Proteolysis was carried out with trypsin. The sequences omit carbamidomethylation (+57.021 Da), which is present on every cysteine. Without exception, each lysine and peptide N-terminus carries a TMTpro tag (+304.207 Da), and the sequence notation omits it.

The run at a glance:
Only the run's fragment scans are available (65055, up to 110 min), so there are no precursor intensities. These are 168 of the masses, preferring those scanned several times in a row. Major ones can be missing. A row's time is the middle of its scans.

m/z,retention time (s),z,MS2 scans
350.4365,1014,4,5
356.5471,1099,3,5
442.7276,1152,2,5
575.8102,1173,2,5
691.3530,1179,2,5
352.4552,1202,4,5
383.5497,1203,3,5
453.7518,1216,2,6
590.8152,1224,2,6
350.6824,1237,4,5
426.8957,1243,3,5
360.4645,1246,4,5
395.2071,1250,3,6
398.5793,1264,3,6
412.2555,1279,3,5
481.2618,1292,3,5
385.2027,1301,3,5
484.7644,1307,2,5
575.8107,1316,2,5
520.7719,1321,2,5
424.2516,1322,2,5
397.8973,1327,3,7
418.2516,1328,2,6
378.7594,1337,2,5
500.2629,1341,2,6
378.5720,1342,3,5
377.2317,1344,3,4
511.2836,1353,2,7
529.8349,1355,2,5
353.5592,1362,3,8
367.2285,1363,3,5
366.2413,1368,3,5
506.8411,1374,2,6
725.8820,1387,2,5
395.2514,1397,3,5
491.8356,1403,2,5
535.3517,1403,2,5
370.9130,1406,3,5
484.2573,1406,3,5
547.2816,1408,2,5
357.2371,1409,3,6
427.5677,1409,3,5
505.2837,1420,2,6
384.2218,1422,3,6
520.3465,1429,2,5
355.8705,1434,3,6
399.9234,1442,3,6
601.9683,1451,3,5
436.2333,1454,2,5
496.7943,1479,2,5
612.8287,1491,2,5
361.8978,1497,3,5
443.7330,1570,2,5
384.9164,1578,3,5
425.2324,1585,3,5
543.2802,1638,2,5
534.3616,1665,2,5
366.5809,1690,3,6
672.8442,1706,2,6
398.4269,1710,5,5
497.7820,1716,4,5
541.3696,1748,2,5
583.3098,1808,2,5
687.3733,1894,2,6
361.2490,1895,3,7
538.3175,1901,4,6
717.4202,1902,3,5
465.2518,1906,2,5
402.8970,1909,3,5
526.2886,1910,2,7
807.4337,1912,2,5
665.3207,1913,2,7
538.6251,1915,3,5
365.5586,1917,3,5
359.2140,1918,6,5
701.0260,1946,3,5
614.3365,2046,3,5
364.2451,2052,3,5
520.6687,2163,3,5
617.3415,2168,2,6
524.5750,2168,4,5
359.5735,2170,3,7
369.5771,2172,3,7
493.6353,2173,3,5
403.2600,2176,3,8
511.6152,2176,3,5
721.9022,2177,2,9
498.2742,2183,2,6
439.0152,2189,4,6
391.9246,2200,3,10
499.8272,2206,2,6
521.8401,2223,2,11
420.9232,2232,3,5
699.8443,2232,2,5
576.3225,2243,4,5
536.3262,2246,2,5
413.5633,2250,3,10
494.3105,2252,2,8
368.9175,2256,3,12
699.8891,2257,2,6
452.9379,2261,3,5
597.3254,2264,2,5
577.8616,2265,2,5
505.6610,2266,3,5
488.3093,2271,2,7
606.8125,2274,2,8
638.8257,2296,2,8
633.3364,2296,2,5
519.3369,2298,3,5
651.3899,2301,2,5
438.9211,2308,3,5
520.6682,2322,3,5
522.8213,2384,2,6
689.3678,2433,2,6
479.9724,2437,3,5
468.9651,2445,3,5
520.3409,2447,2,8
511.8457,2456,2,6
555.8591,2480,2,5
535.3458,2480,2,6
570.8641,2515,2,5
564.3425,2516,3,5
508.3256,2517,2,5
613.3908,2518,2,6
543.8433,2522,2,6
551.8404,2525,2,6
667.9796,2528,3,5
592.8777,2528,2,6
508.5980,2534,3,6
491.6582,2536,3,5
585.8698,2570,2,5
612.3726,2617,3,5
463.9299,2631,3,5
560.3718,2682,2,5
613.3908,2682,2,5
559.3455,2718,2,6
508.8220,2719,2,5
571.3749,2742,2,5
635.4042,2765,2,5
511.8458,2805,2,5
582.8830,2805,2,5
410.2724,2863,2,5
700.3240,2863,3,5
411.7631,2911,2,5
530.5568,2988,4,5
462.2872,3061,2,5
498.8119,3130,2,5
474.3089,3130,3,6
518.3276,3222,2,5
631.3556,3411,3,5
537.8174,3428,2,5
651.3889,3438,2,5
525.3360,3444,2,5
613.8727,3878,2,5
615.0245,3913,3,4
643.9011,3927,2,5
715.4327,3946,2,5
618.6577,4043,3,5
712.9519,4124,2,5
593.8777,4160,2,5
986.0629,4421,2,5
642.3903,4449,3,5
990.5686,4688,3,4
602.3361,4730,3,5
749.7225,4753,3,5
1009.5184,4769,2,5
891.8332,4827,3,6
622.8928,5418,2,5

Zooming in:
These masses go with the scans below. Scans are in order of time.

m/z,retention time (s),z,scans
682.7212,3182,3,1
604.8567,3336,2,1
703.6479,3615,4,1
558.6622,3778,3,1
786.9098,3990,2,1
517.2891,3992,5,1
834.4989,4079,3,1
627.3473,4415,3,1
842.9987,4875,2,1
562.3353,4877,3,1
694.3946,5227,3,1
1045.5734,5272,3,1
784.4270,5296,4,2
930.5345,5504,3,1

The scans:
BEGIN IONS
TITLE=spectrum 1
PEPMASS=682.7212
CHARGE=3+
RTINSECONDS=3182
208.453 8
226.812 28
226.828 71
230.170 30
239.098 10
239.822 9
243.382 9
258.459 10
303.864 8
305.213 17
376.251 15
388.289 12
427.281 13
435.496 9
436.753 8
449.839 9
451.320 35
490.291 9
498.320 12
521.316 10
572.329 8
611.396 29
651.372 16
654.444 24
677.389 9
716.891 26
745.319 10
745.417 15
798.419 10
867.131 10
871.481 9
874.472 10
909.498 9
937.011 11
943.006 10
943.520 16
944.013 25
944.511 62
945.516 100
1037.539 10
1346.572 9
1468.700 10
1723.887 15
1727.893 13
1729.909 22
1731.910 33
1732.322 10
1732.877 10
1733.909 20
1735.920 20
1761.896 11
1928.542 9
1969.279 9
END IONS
Top candidate: ANSKYEMYK
Match confidence: secure
Peak labels:
ion	m/z
y1	451.320
y3	745.417
y4	874.472
y5	1037.539
b1	376.251
b2	490.291
b6++	651.372
b7++	716.891
b8++	798.419
intact tag	305.213

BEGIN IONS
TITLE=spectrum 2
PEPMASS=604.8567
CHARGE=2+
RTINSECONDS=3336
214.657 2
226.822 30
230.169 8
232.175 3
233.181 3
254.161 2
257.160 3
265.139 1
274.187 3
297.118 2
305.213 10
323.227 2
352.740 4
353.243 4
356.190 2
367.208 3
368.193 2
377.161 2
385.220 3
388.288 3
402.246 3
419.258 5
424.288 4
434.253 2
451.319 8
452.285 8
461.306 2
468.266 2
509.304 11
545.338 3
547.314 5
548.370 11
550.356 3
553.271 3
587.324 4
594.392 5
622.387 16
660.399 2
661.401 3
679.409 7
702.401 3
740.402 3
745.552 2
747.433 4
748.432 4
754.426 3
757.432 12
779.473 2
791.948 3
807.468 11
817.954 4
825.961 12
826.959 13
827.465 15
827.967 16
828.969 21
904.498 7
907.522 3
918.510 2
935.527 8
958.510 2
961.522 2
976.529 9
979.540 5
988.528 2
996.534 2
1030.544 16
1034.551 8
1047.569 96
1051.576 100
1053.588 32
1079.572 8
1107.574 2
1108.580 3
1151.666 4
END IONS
Top candidate: FGIGQQVR
Match confidence: secure
Peak labels:
ion	m/z
y2	274.187
y3	402.246
y5	587.324
y7	757.432
b1	452.285
b2	509.304
b3	622.387
b4	679.409
b5	807.468
b6	935.527
y2-NH3	257.160
y3-NH3	385.220
y7-NH3	740.402
b4-H2O	661.401
a1	424.288
a3	594.392
a5	779.473
intact tag	305.213

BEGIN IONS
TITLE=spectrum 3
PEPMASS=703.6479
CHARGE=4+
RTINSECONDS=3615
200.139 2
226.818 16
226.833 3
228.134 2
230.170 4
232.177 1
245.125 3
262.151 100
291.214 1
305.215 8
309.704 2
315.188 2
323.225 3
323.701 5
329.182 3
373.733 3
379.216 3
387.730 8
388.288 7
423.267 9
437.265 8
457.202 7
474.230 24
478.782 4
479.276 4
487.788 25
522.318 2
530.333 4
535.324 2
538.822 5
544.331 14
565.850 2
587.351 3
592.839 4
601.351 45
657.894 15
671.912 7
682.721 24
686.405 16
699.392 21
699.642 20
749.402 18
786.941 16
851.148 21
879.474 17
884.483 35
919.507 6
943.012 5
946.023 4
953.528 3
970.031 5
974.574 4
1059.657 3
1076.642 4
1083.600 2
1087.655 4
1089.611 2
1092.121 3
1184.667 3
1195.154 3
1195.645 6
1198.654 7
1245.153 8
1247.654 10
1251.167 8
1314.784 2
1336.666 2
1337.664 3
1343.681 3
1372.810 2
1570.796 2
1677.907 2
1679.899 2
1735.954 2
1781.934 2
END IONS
Top candidate: RGQQVTLNLGSNYGLKPDSR
Match confidence: secure
Peak labels:
ion	m/z
y2	262.151
y4	474.230
y7	1076.642
y7++	538.822
y11++	749.402
y14++	919.507
y15++	970.031
y17++	1083.600
b3++	323.701
b4++	387.730
b5++	437.265
b6	974.574
b6++	487.788
b7	1087.655
b7++	544.331
b8++	601.351
b9	1314.784
b9++	657.894
b10++	686.405
b12++	786.941
b13	1735.954
b15++	953.528
y2-NH3	245.125
y4-NH3	457.202
b3-NH3++	315.188
b4-NH3++	379.216
b6-H2O++	478.782
b6-NH3++	479.276
b7-H2O++	535.324
b8-NH3	1184.667
b8-NH3++	592.839
a7	1059.657
precursor-NH3++++	699.392
internal QV-CO	200.139
internal QV	228.134
internal QVT	329.182
intact tag	305.215
precursor-NH3++++ iso1	699.642

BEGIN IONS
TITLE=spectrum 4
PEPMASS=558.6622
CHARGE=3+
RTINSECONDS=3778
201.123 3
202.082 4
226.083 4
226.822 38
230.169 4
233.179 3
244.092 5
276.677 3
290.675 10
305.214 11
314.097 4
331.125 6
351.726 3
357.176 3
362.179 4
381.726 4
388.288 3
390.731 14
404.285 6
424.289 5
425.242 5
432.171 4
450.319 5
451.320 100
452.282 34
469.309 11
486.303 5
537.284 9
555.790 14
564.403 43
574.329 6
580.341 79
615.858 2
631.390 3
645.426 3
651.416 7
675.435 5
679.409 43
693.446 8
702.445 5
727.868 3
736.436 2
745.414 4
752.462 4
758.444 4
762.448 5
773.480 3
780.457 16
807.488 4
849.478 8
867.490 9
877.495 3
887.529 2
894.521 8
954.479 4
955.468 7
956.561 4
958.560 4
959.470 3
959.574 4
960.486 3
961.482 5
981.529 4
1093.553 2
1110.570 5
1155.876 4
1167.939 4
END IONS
Top candidate: FQVTSNEIK
Match confidence: secure
Peak labels:
ion	m/z
y1	451.320
y2	564.403
y3	693.446
y4	807.488
y5	894.521
b1	452.282
b2	580.341
b3	679.409
b4	780.457
b5	867.490
b6	981.529
b7	1110.570
y3-H2O	675.435
y5-NH3	877.495
b4-H2O	762.448
b5-H2O	849.478
b7-NH3	1093.553
a1	424.289
a3	651.416
a4	752.462
internal VT	201.123
internal SN	202.082
internal NE-H2O	226.083
internal NE	244.092
internal SNE	331.125
internal NEI	357.176
internal TSNE	432.171
intact tag	305.214

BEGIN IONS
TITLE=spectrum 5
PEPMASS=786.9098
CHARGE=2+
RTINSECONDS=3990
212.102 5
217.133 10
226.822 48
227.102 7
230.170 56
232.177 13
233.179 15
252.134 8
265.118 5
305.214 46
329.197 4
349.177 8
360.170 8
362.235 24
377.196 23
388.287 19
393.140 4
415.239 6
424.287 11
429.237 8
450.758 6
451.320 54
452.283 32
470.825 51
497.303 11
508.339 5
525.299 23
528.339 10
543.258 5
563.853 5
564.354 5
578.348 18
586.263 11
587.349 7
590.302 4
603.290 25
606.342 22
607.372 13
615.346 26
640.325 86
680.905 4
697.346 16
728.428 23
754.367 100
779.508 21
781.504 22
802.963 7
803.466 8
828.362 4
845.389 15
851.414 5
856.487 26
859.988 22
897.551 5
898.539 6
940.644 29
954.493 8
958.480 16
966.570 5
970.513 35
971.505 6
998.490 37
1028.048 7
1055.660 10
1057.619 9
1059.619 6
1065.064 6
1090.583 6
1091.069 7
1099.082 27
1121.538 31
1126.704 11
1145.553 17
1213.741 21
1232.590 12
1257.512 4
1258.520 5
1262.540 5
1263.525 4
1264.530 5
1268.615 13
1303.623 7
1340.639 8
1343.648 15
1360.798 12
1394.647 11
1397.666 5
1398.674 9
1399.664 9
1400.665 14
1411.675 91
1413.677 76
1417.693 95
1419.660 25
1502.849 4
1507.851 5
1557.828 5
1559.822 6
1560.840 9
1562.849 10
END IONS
Top candidate: FYIQNPEMAR
Match confidence: secure
Peak labels:
ion	m/z
y3	377.196
y5	603.290
y7	845.389
y8	958.480
y9	1121.538
b1	452.283
b2	615.346
b3	728.428
b4	856.487
y3-NH3	360.170
y5-NH3	586.263
y7-NH3	828.362
a1	424.287
a2	587.349
intact tag	305.214
Probable co-eluting peptide: GYDGGPFFSADGKK (3+), giving y1 451.320, b2 525.299, b3 640.325, b4 697.346, b5 754.367, b6 851.414, y3 940.644, b7 998.490, y5 1126.704, b8 1145.553, y6 1213.741, b9 1232.590, b10 1303.623, y7 1360.798

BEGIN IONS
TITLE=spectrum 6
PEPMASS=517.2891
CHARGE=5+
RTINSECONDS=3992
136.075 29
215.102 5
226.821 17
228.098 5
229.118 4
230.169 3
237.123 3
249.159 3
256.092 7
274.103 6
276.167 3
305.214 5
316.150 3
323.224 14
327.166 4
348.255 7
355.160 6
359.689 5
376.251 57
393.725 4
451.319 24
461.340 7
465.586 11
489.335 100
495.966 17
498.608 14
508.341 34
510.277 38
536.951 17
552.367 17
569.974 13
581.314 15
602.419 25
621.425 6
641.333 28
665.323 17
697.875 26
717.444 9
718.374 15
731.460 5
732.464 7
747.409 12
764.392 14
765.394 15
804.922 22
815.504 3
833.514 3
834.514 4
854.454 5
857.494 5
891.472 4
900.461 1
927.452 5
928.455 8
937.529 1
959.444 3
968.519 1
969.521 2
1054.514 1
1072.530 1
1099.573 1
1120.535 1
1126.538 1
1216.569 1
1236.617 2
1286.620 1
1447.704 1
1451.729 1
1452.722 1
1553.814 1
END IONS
Top candidate: unidentified

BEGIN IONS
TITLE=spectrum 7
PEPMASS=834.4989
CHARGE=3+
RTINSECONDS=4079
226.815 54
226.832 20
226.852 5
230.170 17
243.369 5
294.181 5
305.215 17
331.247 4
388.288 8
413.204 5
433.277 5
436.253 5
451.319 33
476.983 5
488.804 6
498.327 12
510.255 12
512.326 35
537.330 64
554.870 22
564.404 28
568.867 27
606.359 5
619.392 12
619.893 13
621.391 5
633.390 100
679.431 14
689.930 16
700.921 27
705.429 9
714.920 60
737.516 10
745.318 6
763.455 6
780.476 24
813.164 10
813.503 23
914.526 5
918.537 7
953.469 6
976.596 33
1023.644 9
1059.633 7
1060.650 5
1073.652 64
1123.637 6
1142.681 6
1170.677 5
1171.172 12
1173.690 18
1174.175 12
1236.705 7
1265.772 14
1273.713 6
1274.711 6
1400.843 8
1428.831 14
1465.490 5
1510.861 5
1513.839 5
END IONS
Top candidate: KTGQIEYPPVTDLK
Match confidence: secure
Peak labels:
ion	m/z
y1	451.319
y2	564.404
y3	679.431
y4	780.476
y6	976.596
y6++	488.804
y7	1073.652
y7++	537.330
y8	1236.705
b1	737.516
b4	1023.644
b4++	512.326
b5++	568.867
b6	1265.772
b6++	633.390
b7	1428.831
b7++	714.920
a7	1400.843
internal PPV	294.181
internal PVTD	413.204
internal PPVTD	510.255
intact tag	305.215

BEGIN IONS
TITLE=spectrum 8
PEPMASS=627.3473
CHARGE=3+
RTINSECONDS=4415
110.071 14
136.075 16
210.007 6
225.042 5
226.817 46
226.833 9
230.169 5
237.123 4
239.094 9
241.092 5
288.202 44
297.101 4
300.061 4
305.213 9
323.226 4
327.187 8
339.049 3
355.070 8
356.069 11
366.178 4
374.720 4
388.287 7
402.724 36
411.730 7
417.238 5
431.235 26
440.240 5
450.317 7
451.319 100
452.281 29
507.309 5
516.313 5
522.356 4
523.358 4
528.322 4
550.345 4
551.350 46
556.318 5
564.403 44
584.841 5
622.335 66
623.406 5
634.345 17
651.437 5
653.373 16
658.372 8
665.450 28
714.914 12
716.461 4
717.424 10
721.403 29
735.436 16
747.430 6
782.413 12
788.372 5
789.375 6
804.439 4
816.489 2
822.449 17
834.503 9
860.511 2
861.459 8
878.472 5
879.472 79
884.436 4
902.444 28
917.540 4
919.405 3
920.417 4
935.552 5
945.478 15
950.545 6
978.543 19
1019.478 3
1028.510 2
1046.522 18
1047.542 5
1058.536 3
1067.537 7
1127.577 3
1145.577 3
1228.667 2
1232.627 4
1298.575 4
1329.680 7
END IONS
Top candidate: FVPSVTYEHIDLR
Match confidence: secure
Peak labels:
ion	m/z
y2	288.202
y4	516.313
y5	653.373
y5++	327.187
y6	782.413
y7	945.478
y8	1046.522
y10	1232.627
y11	1329.680
b1	452.281
b2	551.350
b4	735.436
b5	834.503
b6	935.552
y8-H2O	1028.510
y9-H2O	1127.577
b4-H2O	717.424
b5-H2O	816.489
b6-H2O	917.540
a2	523.358
internal HID	366.178
immonium H	110.071
immonium Y	136.075
intact tag	305.213

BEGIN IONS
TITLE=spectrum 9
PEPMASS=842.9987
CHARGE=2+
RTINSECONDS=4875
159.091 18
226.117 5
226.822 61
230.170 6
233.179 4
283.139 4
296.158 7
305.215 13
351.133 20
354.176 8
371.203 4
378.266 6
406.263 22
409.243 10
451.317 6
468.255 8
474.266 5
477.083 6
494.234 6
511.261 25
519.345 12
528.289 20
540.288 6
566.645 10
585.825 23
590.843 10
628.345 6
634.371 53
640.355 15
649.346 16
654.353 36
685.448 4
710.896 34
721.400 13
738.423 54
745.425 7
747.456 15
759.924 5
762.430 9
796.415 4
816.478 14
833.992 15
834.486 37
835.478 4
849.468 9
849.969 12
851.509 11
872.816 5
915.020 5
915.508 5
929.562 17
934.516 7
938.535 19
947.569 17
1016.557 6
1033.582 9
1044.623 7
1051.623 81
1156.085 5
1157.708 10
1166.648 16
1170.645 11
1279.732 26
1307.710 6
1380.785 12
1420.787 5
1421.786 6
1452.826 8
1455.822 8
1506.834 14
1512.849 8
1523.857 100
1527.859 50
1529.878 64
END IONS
Top candidate: TLDLSIPLPQGAR
Match confidence: secure
Peak labels:
ion	m/z
y5	528.289
y7	738.423
y8	851.509
y9	938.535
y10	1051.623
y11	1166.648
y12	1279.732
b1	406.263
b2	519.345
b3	634.371
b4	747.456
b5	834.486
b6	947.569
b7	1044.623
b8	1157.708
y5-NH3	511.261
y7-NH3	721.400
b5-H2O	816.478
b6-H2O	929.562
a1	378.266
precursor-H2O++	833.992
internal PQG	283.139
internal PQGA	354.176
intact tag	305.215

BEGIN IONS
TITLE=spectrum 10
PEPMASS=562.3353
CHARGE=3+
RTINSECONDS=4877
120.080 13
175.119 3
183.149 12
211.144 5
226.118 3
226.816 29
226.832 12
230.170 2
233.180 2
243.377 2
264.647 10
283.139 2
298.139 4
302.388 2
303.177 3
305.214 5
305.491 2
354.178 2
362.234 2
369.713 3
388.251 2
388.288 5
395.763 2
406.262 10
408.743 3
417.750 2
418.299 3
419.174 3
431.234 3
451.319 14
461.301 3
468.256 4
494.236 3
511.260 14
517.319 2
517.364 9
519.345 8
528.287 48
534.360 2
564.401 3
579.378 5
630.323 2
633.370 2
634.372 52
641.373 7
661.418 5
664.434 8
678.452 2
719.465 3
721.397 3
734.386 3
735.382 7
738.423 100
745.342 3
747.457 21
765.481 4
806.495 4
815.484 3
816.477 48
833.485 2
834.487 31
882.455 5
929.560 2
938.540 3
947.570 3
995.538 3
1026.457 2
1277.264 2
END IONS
Same neutral mass as scan 9, in a different charge state and at about the same time. The peaks in common include scan 9's b2, b3, b4, b5, b6, y5, y7 and y9.
Top candidate: TLDLSIPLPQGAR
Match confidence: secure
Peak labels:
ion	m/z
y1	175.119
y3	303.177
y4	431.234
y5	528.287
y5++	264.647
y6	641.373
y7	738.423
y7++	369.713
y9	938.540
b1	406.262
b2	519.345
b3	634.372
b4	747.457
b5	834.487
b6	947.570
y5-NH3	511.260
y7-NH3	721.397
b5-H2O	816.477
b6-H2O	929.560
a4	719.465
a5	806.495
internal IP-CO	183.149
internal IP	211.144
internal PQ	226.118
internal PQG	283.139
internal PQGA	354.178
intact tag	305.214

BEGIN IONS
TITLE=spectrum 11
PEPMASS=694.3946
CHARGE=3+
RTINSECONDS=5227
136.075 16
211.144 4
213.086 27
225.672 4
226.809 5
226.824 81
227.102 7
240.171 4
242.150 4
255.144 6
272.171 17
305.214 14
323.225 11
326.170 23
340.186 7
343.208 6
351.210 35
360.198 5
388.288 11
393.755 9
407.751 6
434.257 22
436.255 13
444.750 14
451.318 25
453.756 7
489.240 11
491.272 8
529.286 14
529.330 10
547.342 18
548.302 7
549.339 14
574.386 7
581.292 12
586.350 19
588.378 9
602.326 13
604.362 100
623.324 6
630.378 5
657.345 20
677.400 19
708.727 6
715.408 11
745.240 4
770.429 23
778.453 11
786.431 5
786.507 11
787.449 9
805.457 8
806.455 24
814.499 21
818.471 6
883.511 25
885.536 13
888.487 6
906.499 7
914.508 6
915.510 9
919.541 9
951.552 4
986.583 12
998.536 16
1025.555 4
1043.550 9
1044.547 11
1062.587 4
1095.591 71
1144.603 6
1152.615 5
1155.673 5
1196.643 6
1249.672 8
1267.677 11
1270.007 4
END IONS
Top candidate: EIGPIATPDLIQWAPR
Match confidence: secure
Peak labels:
ion	m/z
y2	272.171
y3	343.208
y4	529.286
y5	657.345
y6	770.429
y7	883.511
y8	998.536
y9	1095.591
y9++	548.302
y10	1196.643
y11	1267.677
b1	434.257
b2	547.342
b3	604.362
b5	814.499
b6	885.536
b7	986.583
y2-NH3	255.144
y11-H2O	1249.672
b2-H2O	529.330
b3-H2O	586.350
a5	786.507
internal PI	211.144
internal PD	213.086
internal IQ	242.150
internal PDL	326.170
intact tag	305.214

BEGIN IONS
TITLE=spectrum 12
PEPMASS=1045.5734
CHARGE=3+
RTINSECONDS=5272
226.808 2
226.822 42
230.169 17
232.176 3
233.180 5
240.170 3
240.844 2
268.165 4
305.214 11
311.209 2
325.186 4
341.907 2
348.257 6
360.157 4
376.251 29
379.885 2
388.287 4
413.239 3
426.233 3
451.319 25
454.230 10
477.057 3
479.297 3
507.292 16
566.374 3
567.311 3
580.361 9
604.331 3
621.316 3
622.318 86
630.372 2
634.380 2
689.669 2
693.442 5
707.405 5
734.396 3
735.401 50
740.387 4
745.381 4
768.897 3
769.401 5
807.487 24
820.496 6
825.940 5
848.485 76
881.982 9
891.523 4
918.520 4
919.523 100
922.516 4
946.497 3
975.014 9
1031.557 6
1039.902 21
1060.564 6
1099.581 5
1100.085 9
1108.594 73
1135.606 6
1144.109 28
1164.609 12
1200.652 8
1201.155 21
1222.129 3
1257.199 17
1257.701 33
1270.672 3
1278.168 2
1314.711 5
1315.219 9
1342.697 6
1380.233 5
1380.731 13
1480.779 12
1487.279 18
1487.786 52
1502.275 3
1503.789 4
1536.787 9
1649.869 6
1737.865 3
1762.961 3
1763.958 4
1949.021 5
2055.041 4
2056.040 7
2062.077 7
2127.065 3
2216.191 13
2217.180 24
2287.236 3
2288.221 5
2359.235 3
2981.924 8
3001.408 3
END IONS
Top candidate: AMDLLAPGIGEIIGGSQREDNLEK
Match confidence: secure
Peak labels:
ion	m/z
y1	451.319
y2	580.361
y3	693.442
y4	807.487
y5	922.516
y7++	604.331
y10++	740.387
y11	1536.787
y11++	768.897
y12	1649.869
y13	1762.961
y13++	881.982
y14++	946.497
y15	1949.021
y15++	975.014
y16++	1031.557
y18	2216.191
y18++	1108.594
y19	2287.236
y19++	1144.109
y20++	1200.652
y21++	1257.199
y22++	1314.711
y23++	1380.233
b1	376.251
b2	507.292
b3	622.318
b4	735.401
b5	848.485
b6	919.523
b20++	1164.609
b22++	1278.168
b23++	1342.697
y18-H2O++	1099.581
y18-NH3++	1100.085
y19-NH3++	1135.606
a1	348.257
a2	479.297
a4	707.405
a5	820.496
a6	891.523
precursor-NH3+++	1039.902
internal PGI	268.165
internal PGIG	325.186
internal MDL	360.157
internal DLLA	413.239
internal PGIGE	454.230
internal PGIGEI	567.311
intact tag	305.214
y11++ iso1	769.401
y20++ iso1	1201.155
y21++ iso1	1257.701
y22++ iso1	1315.219
y23++ iso1	1380.731
y13 iso1	1763.958
y18 iso1	2217.180
y19 iso1	2288.221

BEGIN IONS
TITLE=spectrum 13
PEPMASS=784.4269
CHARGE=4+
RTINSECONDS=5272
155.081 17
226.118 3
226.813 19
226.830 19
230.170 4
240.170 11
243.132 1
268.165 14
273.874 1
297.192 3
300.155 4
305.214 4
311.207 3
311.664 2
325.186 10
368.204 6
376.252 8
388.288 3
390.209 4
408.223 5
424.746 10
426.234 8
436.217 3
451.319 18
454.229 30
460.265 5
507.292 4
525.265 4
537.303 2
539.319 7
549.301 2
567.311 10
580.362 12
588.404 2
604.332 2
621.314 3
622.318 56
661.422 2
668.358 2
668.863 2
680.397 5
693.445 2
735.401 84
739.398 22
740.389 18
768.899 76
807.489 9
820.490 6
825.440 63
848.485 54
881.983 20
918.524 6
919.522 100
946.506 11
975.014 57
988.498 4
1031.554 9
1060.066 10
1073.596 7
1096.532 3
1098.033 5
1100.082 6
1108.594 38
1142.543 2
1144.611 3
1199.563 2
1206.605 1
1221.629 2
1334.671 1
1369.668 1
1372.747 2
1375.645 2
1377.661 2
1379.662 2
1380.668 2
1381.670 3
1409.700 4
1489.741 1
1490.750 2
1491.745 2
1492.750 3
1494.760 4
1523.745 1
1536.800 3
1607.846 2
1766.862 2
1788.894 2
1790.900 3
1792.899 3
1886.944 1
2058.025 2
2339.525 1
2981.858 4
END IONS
The same neutral mass as scan 12, in a different charge state and at about the same time. The peaks in common include scan 12's y10++, y11, y11++, y13++, y14++, y15++, y16++ and y18++.
Top candidate: AMDLLAPGIGEIIGGSQREDNLEK
Match confidence: secure
Peak labels:
ion	m/z
y1	451.319
y2	580.362
y3	693.445
y4	807.489
y7++	604.332
y8++	668.358
y10++	740.389
y11	1536.800
y11++	768.899
y12++	825.440
y13++	881.983
y14++	946.506
y15++	975.014
y16++	1031.554
y17++	1060.066
y18++	1108.594
y18+++	739.398
b1	376.252
b2	507.292
b3	622.318
b4	735.401
b5	848.485
b6	919.522
b8	1073.596
b11	1372.747
b21++	1221.629
y18-NH3++	1100.082
a5	820.490
internal PG	155.081
internal APG	226.118
internal EI	243.132
internal PGI	268.165
internal IGE	300.155
internal PGIG	325.186
internal PGIGE	454.229
internal PGIGEI	567.311
intact tag	305.214
y8++ iso1	668.863

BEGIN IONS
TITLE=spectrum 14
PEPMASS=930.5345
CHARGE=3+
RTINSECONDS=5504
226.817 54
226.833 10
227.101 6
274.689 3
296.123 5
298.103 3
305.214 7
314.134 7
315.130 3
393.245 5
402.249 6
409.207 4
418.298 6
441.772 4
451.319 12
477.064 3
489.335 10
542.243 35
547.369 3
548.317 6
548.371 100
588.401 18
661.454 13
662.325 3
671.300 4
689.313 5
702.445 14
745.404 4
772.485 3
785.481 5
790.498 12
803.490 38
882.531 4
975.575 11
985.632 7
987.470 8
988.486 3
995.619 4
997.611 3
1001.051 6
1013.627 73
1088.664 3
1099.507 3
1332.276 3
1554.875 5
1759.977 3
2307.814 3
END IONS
Top candidate: LAVNTPIPESLDFLNAELPK
Match confidence: secure
Peak labels:
ion	m/z
y1	451.319
y2	548.371
y2++	274.689
y3	661.454
y4	790.498
y6	975.575
y7	1088.664
b1	418.298
b2	489.335
b3	588.401
b4	702.445
b5	803.490
b7	1013.627
b12	1554.875
y4-H2O	772.485
b5-H2O	785.481
b6-H2O	882.531
b7-H2O	995.619
a7	985.632
internal PE	227.101
internal PES-H2O	296.123
internal PES	314.134
internal NAE	315.130
internal PESLD	542.243
internal PESLDF	689.313
intact tag	305.214

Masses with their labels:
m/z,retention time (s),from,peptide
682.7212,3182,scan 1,ANSKYEMYK
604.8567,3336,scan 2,FGIGQQVR
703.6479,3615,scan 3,RGQQVTLNLGSNYGLKPDSR
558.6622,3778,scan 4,FQVTSNEIK
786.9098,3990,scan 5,FYIQNPEMAR
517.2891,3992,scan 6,unknown
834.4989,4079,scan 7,KTGQIEYPPVTDLK
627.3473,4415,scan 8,FVPSVTYEHIDLR
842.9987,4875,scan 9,TLDLSIPLPQGAR
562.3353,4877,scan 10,TLDLSIPLPQGAR
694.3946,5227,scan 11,EIGPIATPDLIQWAPR
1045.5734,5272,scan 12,AMDLLAPGIGEIIGGSQREDNLEK
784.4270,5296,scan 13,AMDLLAPGIGEIIGGSQREDNLEK
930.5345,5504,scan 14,LAVNTPIPESLDFLNAELPK